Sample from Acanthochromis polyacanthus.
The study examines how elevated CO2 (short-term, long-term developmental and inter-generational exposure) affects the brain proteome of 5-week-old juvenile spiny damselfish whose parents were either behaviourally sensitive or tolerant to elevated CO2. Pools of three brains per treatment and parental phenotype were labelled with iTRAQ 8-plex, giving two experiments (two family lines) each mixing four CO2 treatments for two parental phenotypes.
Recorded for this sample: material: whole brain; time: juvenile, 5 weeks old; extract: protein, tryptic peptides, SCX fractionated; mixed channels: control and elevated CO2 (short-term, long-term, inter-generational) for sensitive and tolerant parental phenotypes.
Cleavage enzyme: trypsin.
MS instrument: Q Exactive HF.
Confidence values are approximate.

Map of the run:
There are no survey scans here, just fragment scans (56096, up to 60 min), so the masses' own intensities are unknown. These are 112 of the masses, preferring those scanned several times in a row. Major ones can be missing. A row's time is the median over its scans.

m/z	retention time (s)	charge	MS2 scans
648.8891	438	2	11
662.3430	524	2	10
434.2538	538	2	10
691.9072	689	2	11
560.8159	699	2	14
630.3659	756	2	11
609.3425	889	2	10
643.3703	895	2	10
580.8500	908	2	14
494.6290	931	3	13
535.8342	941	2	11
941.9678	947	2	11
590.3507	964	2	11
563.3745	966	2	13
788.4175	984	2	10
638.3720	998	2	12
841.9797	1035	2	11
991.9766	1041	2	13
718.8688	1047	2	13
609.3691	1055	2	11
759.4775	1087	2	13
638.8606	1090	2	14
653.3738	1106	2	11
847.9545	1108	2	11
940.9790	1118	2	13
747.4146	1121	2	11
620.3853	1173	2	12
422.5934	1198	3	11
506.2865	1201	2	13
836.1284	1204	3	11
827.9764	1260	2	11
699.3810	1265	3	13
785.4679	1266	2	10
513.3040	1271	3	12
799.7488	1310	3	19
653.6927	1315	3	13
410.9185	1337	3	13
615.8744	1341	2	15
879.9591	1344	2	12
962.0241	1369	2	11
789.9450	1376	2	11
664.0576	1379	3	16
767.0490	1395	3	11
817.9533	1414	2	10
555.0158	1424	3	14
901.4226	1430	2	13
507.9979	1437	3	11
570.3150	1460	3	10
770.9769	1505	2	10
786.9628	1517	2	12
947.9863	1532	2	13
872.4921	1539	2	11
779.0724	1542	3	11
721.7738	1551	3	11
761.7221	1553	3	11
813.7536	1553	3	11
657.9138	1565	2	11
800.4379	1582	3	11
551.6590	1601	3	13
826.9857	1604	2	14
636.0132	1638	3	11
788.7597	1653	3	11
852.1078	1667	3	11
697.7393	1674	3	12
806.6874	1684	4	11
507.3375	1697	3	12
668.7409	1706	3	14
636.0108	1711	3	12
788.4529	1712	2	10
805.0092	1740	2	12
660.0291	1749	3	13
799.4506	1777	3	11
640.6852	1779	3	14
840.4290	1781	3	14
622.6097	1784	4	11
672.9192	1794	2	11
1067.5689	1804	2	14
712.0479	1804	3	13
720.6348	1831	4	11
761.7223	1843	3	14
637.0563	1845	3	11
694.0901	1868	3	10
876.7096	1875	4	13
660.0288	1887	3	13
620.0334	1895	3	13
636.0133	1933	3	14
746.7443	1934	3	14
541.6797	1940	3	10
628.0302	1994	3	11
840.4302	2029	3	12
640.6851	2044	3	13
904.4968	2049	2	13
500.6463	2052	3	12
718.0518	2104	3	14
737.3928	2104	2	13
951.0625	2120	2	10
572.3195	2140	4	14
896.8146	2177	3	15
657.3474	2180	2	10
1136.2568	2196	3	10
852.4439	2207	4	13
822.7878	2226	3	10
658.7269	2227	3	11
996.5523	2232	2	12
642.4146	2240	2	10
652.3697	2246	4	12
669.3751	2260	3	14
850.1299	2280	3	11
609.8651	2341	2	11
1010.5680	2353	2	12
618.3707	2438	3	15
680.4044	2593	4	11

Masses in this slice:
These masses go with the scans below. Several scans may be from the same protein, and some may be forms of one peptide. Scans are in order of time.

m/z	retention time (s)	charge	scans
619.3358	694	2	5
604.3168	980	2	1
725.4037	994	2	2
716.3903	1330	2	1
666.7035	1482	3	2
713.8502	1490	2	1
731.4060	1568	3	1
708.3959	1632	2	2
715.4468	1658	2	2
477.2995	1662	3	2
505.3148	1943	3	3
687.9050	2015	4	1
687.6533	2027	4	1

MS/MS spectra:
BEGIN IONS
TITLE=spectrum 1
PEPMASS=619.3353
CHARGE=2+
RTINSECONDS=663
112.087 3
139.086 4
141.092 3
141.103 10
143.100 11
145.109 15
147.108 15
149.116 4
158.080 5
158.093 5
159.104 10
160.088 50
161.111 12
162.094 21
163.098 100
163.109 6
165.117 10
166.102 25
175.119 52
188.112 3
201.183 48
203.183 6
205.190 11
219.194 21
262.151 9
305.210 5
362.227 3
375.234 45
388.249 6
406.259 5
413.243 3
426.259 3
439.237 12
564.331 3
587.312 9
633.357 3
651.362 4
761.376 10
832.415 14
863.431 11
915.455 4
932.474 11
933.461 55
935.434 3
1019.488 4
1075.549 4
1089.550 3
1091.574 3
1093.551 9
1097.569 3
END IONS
Rank 1: (+304.21)-TASSPDSLR (confidence 99%)
Annotation: 175.119 (y1), 375.234 (y3), 832.415 (y8), 863.431 (b6), 761.376 (y7), 587.312 (y5), 406.259 (b1), 158.093 (y1-NH3), 305.210 (intact tag), 651.362 (b4), 112.087 (imm(R-NH3)), 633.357 (b4-H2O), 564.331 (b3)

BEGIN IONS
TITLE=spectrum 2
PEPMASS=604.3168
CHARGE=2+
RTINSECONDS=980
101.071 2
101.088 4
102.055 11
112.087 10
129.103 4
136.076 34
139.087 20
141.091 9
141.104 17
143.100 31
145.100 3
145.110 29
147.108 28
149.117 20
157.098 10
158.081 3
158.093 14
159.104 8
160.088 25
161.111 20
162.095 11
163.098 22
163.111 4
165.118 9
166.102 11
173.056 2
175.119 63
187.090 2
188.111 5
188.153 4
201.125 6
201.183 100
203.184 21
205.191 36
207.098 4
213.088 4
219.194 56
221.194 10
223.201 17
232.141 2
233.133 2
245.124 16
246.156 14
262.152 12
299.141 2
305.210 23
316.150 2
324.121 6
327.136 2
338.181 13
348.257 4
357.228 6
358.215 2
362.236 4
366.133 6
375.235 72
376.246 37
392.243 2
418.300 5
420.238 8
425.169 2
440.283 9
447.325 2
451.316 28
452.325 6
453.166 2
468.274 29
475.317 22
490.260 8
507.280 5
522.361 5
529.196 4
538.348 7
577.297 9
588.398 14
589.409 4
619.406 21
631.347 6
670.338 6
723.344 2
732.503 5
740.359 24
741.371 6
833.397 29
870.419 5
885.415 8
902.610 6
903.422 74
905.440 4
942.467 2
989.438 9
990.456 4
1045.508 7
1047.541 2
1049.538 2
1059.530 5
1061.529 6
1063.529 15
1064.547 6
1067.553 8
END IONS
Rank 1: (+304.21)-YYSDISR (confidence 99%)
Annotation: 375.235 (y3), 175.119 (y1), 136.076 (imm(Y)), 833.397 (b4), 468.274 (b1), 740.359 (y6), 305.210 (intact tag), 245.124 (y2-NH3), 158.093 (y1-NH3), 262.152 (y2), 112.087 (imm(R-NH3)), 577.297 (y5), 440.283 (a1), 490.260 (y4), 631.347 (b2), 357.228 (y3-H2O), 366.133 (internal-YSD), 358.215 (y3-NH3), 723.344 (y6-NH3), 316.150 (internal-SDI)

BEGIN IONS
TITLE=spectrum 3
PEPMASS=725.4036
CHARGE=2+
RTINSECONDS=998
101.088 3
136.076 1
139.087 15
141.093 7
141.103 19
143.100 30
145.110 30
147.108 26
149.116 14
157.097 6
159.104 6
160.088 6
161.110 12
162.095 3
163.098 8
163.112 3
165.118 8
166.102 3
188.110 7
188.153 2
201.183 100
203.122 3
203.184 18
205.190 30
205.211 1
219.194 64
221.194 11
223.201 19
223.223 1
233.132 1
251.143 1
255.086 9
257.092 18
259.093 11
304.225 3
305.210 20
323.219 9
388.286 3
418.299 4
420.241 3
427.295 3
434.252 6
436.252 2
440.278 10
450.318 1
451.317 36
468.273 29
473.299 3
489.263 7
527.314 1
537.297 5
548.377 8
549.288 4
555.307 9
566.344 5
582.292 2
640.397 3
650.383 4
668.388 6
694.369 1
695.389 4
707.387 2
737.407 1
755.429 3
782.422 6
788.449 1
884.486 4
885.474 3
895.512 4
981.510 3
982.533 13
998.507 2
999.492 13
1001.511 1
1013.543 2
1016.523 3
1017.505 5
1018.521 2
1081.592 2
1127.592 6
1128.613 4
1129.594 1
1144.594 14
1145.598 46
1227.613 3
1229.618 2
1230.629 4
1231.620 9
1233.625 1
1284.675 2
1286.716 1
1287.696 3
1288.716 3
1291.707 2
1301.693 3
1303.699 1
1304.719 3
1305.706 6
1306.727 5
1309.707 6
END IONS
Rank 1: (+304.21)-YSLSEDK(+304.21) (confidence 99%)
Annotation: 451.317 (y1), 468.273 (b1), 305.210 (intact tag), 999.492 (b6), 982.533 (y6), 440.278 (a1), 555.307 (b2), 668.388 (b3), 782.422 (y4), 537.297 (b2-H2O), 566.344 (y2), 650.383 (b3-H2O), 895.512 (y5), 695.389 (y3), 640.397 (a3), 755.429 (b4), 737.407 (b4-H2O), 527.314 (a2), 136.076 (imm(Y))

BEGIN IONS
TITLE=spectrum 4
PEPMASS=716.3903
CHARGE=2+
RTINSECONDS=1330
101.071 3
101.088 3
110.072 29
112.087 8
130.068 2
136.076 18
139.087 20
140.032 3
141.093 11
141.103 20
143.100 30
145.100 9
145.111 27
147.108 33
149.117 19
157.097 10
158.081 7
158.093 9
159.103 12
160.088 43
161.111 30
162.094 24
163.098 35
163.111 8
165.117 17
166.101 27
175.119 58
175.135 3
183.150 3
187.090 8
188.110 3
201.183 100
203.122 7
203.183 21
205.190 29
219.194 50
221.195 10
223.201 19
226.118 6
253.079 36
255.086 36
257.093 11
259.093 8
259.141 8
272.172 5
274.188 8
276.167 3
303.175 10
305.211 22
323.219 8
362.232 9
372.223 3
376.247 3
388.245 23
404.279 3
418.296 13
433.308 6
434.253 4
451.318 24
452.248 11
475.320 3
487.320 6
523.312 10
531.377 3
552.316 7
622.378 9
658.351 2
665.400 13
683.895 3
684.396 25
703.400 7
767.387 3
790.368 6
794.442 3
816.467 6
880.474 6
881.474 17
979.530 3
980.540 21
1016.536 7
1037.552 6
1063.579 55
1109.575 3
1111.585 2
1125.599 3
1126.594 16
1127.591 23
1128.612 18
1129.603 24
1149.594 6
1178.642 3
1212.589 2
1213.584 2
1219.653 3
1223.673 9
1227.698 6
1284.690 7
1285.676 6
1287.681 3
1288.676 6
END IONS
Rank 1: (+304.21)-M(+15.99)VSEIYLTR (confidence 90%)
Annotation: 175.119 (y1), 684.396 (precursor-CH4SO^2), 305.211 (intact tag), 980.540 (y8), 136.076 (imm(Y)), 881.474 (y7), 665.400 (y5), 452.248 (b1), 158.093 (y1-NH3), 259.141 (y2-NH3), 112.087 (imm(R-NH3)), 552.316 (y4), 487.320 (b2-CH4SO), 880.474 (b5), 372.223 (y3-NH3), 767.387 (b4), 276.167 (y2), 794.442 (y6)

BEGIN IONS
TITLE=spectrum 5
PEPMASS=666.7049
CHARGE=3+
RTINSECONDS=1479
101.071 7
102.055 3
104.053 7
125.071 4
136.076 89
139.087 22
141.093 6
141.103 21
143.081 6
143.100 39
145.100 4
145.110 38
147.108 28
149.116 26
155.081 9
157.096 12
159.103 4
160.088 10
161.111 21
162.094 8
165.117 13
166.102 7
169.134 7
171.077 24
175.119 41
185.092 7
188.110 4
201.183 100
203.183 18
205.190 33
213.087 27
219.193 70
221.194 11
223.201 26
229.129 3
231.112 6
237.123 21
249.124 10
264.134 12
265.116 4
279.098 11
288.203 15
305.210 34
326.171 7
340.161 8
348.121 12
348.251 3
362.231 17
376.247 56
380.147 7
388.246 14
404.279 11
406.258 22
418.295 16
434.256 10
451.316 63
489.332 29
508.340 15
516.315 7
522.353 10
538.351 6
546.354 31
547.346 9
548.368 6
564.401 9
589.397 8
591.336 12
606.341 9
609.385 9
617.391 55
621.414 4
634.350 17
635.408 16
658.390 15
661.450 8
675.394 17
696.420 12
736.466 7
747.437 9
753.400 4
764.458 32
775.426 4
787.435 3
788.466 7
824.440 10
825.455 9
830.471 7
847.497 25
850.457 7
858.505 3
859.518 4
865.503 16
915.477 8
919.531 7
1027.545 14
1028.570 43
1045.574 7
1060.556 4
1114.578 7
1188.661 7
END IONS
Rank 1: (+304.21)-TPMITPDLESGTK(+304.21) (confidence 90%)
Annotation: 451.316 (y1), 305.210 (intact tag), 406.258 (b1), 634.350 (b3), 696.420 (y4), 747.437 (b4), 825.455 (y5), 609.385 (y3), 104.053 (imm(M)), 830.471 (b5-H2O), 1060.556 (b7), 102.055 (imm(E))

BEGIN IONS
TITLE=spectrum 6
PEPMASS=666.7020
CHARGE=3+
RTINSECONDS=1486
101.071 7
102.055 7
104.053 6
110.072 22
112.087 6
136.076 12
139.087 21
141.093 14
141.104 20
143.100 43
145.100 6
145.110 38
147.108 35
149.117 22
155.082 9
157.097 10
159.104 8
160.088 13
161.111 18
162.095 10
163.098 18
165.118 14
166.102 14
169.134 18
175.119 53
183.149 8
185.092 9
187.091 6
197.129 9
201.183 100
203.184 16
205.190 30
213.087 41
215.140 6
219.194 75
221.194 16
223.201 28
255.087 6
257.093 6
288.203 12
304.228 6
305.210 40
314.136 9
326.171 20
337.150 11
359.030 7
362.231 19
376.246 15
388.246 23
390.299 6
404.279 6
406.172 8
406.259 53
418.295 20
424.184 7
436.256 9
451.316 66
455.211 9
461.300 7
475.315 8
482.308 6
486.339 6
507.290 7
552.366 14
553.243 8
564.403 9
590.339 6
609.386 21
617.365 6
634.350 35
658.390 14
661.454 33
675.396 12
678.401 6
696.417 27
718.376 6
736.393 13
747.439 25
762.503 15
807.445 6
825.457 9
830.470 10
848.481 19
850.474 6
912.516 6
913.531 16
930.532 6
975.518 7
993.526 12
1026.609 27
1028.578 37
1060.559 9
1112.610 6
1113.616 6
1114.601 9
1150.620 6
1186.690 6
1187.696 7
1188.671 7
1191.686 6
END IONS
Same precursor as scan 5 and at about the same time. The peaks in common include that scan's b1, b3, b4, b7, y1, y3, y4 and y5.
Rank 1: (+304.21)-TPMITPDLESGTK(+304.21) (confidence 99%)
Annotation: 451.316 (y1), 406.259 (b1), 305.210 (intact tag), 634.350 (b3), 696.417 (y4), 747.439 (b4), 609.386 (y3), 848.481 (b5), 552.366 (y2), 830.470 (b5-H2O), 825.457 (y5), 1060.559 (b7), 475.315 (a2), 102.055 (imm(E)), 807.445 (y5-H2O), 104.053 (imm(M)), 1150.620 (y8), 678.401 (y4-H2O)

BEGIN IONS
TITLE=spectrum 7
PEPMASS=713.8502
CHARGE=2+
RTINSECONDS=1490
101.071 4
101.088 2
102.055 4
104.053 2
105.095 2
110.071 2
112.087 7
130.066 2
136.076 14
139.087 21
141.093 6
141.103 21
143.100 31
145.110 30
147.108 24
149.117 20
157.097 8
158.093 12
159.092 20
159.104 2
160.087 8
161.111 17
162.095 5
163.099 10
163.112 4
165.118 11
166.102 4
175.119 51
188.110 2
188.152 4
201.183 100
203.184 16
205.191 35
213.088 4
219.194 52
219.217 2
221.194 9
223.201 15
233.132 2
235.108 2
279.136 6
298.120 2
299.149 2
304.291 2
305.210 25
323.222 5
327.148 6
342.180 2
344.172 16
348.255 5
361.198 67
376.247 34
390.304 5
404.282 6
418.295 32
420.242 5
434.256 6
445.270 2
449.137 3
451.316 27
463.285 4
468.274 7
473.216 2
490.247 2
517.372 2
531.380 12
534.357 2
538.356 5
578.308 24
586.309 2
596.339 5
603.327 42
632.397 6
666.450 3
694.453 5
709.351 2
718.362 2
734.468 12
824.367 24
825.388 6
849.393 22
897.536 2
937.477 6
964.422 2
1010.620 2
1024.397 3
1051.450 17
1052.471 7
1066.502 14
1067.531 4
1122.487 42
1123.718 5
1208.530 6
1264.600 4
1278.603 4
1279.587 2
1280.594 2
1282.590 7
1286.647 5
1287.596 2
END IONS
Rank 1: (+304.21)-ASDMDLEWR (confidence 99%)
Annotation: 361.198 (y2), 175.119 (y1), 603.327 (y4), 376.247 (b1), 305.210 (intact tag), 824.367 (b5), 578.308 (b3), 849.393 (y6), 159.092 (imm(W)), 1051.450 (y8), 344.172 (y2-NH3), 1066.502 (b7), 158.093 (y1-NH3), 112.087 (imm(R-NH3)), 348.255 (a1), 463.285 (b2), 102.055 (imm(E)), 449.137 (internal-SDMD), 718.362 (y5), 104.053 (imm(M)), 964.422 (y7), 445.270 (b2-H2O), 709.351 (b4), 490.247 (y3), 473.216 (y3-NH3)

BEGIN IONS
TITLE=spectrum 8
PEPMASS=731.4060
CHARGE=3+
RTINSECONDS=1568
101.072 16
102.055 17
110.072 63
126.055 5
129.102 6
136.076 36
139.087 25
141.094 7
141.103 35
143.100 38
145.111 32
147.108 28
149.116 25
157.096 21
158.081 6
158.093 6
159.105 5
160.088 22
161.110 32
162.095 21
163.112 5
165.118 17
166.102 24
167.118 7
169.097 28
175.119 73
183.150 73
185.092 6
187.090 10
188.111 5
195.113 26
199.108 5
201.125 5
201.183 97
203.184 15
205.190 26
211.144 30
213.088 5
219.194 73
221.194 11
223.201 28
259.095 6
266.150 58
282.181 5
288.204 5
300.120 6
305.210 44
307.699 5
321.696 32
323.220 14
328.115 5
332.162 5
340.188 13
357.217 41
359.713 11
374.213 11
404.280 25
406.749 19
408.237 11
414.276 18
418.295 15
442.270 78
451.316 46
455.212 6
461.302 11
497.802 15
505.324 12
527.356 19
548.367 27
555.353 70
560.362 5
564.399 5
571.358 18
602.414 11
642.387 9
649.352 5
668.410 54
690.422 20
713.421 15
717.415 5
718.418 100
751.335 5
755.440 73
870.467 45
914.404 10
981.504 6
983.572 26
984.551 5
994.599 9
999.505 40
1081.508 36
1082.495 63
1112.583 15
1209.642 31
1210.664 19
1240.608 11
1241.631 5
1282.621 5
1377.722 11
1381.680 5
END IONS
Rank 1: (+304.21)-HLYPPAPIEDSPPVSLR (confidence 99%)
Annotation: 718.418 (b3), 442.270 (b1), 175.119 (y1), 755.440 (y7), 555.353 (b2), 110.072 (imm(H)), 266.150 (internal-PPA), 668.410 (y6), 870.467 (y8), 305.210 (intact tag), 999.505 (y9), 136.076 (imm(Y)), 1209.642 (y11), 983.572 (b6), 690.422 (a3), 527.356 (a2), 571.358 (y5), 414.276 (a1), 102.055 (imm(E)), 1112.583 (y10), 340.188 (internal-PIE), 408.237 (b4^2), 359.713 (b3^2), 1377.722 (y13), 300.120 (internal-DSP), 981.504 (y9-H2O), 455.212 (internal-PIED), 158.093 (y1-NH3), 282.181 (internal-API), 288.204 (y2)

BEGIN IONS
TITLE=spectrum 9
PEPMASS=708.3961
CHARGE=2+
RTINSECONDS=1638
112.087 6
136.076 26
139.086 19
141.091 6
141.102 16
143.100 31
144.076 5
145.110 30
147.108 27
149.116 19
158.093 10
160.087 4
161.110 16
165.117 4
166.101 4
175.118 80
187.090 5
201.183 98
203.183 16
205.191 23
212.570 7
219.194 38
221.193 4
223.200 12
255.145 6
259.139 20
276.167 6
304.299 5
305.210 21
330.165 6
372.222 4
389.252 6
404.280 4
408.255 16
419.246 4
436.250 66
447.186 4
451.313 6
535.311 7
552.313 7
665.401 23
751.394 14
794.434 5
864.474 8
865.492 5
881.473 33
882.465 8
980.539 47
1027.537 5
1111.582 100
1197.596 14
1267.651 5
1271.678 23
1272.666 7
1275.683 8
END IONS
Against scan 4, this peptide measures about 15.99 Da lighter. Shared peaks include scan 4's y1, y2, y4, y5, y6, y7 and y8. Shifted by that mass: scan 4's b1 to 436.250, b4 to 751.394, b5 to 864.474.
Rank 1: (+304.21)-MVSEIYLTR (confidence 99%)
Annotation: 175.118 (y1), 436.250 (b1), 980.539 (y8), 881.473 (y7), 136.076 (imm(Y)), 665.401 (y5), 305.210 (intact tag), 259.139 (y2-NH3), 408.255 (a1), 751.394 (b4), 158.093 (y1-NH3), 864.474 (b5), 535.311 (b2), 552.313 (y4), 276.167 (y2), 112.087 (imm(R-NH3)), 330.165 (internal-SEI), 389.252 (y3), 794.434 (y6), 1027.537 (b6), 372.222 (y3-NH3)

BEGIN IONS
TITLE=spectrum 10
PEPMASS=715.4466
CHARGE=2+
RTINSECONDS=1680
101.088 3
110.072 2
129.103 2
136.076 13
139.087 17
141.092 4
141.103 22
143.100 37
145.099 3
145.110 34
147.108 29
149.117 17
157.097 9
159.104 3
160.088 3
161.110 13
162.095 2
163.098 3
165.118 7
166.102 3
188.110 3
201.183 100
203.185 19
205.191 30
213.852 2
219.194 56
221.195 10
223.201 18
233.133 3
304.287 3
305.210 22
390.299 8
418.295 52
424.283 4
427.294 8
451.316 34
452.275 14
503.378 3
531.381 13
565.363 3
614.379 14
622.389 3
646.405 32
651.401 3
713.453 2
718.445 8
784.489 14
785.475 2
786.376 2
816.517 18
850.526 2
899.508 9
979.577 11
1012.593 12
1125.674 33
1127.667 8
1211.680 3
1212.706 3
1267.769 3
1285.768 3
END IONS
Rank 1: (+304.21)-ILDAVYK(+304.21) (confidence 50%); else (+304.21)-LLDAVYK(+304.21) (confidence 50%)
I/L variants: identical fragment masses.
Annotation under the best match: 418.295 (b1), 451.316 (y1), 646.405 (b3), 305.210 (intact tag), 816.517 (b5), 784.489 (y4), 614.379 (y2), 531.381 (b2), 136.076 (imm(Y)), 1012.593 (y6), 979.577 (b6), 899.508 (y5), 390.299 (a1), 503.378 (a2), 713.453 (y3)

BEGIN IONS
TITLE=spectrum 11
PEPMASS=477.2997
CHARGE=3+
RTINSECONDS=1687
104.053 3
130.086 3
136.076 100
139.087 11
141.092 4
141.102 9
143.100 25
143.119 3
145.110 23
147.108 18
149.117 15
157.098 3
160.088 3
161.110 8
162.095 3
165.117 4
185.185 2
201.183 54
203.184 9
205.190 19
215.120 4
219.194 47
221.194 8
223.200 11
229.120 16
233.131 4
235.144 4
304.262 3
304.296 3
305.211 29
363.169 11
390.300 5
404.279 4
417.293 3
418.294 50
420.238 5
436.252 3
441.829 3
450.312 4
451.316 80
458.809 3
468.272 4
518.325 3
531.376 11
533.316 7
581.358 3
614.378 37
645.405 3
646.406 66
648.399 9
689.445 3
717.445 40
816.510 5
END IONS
Rank 1: (+304.21)-ILDAVYK(+304.21) (confidence 50%); else (+304.21)-LLDAVYK(+304.21) (confidence 50%)
I/L variants: identical fragment masses.
Annotation under the best match: 136.076 (imm(Y)), 451.316 (y1), 646.406 (b3), 418.294 (b1), 717.445 (b4), 614.378 (y2), 305.211 (intact tag), 531.376 (b2), 390.300 (a1), 816.510 (b5), 689.445 (a4)

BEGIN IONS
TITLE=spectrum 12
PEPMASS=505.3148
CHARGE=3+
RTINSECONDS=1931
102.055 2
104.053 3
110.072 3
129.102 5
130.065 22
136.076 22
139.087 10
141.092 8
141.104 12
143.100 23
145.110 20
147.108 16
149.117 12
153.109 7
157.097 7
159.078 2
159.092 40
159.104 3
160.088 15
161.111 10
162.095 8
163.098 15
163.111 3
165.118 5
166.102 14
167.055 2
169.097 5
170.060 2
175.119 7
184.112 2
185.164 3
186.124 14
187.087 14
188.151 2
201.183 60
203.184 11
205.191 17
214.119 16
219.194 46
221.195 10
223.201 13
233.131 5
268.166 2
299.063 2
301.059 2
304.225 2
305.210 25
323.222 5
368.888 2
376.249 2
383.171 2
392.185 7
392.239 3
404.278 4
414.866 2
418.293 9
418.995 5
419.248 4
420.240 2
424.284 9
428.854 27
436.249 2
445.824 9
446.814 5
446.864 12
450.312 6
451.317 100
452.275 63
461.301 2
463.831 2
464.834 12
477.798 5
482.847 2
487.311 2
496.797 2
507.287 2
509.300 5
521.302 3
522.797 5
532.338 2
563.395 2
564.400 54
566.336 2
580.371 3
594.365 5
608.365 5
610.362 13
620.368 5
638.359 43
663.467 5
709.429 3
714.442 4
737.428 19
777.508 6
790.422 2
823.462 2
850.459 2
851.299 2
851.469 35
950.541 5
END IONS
Rank 1: (+304.21)-FWVNVIK(+304.21) (confidence 99%)
Annotation: 451.317 (y1), 452.275 (b1), 564.400 (y2), 638.359 (b2), 159.092 (imm(W)), 851.469 (b4), 305.210 (intact tag), 737.428 (b3), 610.362 (a2), 424.284 (a1), 777.508 (y4), 663.467 (y3), 950.541 (b5), 709.429 (a3)

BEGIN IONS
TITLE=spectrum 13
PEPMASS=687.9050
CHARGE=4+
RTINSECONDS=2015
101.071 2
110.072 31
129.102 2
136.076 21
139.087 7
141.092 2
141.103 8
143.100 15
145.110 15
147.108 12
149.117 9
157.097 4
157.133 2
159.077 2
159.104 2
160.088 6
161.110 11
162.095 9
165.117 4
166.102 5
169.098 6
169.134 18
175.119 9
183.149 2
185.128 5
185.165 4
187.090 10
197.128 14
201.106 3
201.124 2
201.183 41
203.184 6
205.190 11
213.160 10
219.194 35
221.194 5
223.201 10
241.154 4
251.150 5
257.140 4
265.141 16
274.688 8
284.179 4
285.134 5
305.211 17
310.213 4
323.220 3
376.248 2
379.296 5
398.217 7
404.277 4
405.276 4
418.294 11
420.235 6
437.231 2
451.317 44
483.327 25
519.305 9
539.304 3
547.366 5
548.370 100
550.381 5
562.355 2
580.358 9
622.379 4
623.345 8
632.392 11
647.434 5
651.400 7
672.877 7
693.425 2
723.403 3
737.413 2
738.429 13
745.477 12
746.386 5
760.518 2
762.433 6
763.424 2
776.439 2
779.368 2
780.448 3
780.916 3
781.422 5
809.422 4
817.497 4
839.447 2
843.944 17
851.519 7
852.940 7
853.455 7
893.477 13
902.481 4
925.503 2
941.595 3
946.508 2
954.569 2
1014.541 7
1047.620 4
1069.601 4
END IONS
Rank 1: (+304.21)-LNTLAHYQVTDGSVIALVPK(+304.21) via the M+1 peak (confidence 99%)
Annotation: 548.370 (y2), 451.317 (y1), 110.072 (imm(H)), 136.076 (imm(Y)), 305.211 (intact tag), 843.944 (b13-H2O^2), 893.477 (b14-H2O^2), 418.294 (b1), 274.688 (y2^2), 623.345 (b8^2), 852.940 (b13^2), 672.877 (b9^2), 647.434 (y3), 781.422 (b11^2+i), 902.481 (b14^2), 817.497 (b5), 809.422 (b12^2), 310.213 (internal-LVP), 723.403 (b10^2), 780.916 (b11^2), 101.071 (imm(Q)), 693.425 (y11-H2O^2), 954.569 (b6), 760.518 (y4)

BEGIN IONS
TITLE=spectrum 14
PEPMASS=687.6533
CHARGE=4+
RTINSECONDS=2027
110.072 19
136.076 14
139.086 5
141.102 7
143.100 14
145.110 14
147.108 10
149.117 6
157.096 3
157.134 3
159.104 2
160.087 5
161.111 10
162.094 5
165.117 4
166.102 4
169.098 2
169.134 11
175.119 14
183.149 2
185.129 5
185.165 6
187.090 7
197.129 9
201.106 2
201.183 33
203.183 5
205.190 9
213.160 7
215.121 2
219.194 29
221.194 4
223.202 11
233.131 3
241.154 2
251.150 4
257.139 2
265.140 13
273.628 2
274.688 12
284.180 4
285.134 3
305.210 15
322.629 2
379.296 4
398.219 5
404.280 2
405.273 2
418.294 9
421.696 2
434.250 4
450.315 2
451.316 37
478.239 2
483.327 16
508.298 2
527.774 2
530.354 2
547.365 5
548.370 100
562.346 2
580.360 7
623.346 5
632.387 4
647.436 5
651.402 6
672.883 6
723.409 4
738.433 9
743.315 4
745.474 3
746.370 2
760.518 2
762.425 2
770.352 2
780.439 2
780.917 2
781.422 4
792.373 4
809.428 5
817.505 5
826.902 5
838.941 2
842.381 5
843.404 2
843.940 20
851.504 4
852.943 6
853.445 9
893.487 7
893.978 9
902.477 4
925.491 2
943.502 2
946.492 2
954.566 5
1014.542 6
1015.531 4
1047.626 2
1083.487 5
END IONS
Rank 1: (+304.21)-LNTLAHYQVTDGSVIALVPK(+304.21) (confidence 99%)
Annotation: 548.370 (y2), 451.316 (y1), 843.940 (b13-H2O^2), 110.072 (imm(H)), 305.210 (intact tag), 136.076 (imm(Y)), 274.688 (y2^2), 418.294 (b1), 853.445 (b13^2+i), 672.883 (b9^2), 852.943 (b13^2), 647.436 (y3), 623.346 (b8^2), 817.505 (b5), 954.566 (b6), 809.428 (b12^2), 902.477 (b14^2), 723.409 (b10^2), 780.917 (b11^2), 760.518 (y4), 530.354 (y2-H2O)

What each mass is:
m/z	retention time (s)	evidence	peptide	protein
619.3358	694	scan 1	(+304.21)-TASSPDSLR	Plexin-A1 (A0A3Q1G4R9)
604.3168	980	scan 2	(+304.21)-YYSDISR	Plexin-A1 (A0A3Q1G4R9)
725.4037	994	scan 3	(+304.21)-YSLSEDK(+304.21)	Plexin-A1 (A0A3Q1G4R9)
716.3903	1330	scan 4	(+304.21)-M(+15.99)VSEIYLTR	Plexin-A1 (A0A3Q1G4R9)
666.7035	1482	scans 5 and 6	(+304.21)-TPMITPDLESGTK(+304.21)	Plexin-A1 (A0A3Q1G4R9)
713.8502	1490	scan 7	(+304.21)-ASDMDLEWR	Plexin-A1 (A0A3Q1G4R9)
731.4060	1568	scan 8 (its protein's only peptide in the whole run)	(+304.21)-HLYPPAPIEDSPPVSLR	Transketolase (A0A3Q1EF54) (rests on one peptide)
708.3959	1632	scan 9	(+304.21)-MVSEIYLTR	Plexin-A1 (A0A3Q1G4R9)
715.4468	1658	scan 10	(+304.21)-ILDAVYK(+304.21) (I or L uncertain)	Plexin-A1 (A0A3Q1G4R9)
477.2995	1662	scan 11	(+304.21)-ILDAVYK(+304.21) (I or L uncertain)	Plexin-A1 (A0A3Q1G4R9)
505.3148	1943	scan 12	(+304.21)-FWVNVIK(+304.21)	Plexin-A1 (A0A3Q1G4R9)
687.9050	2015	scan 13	(+304.21)-LNTLAHYQVTDGSVIALVPK(+304.21) via the M+1 peak	Plexin-A1 (A0A3Q1G4R9)
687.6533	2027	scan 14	(+304.21)-LNTLAHYQVTDGSVIALVPK(+304.21)	Plexin-A1 (A0A3Q1G4R9)

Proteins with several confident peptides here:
- Scans 1, 2, 3, 4, 5, 6, 7, 9, 10, 11, 12, 13 and 14: 9 peptides of Plexin-A1 (A0A3Q1G4R9). These scans cover residues 1481-1487, 1530-1536, 1546-1554, 1579-1598, 1624-1632, 1635-1647, 1669-1677, 1744-1750 and 1811-1817 of its 1891 residues.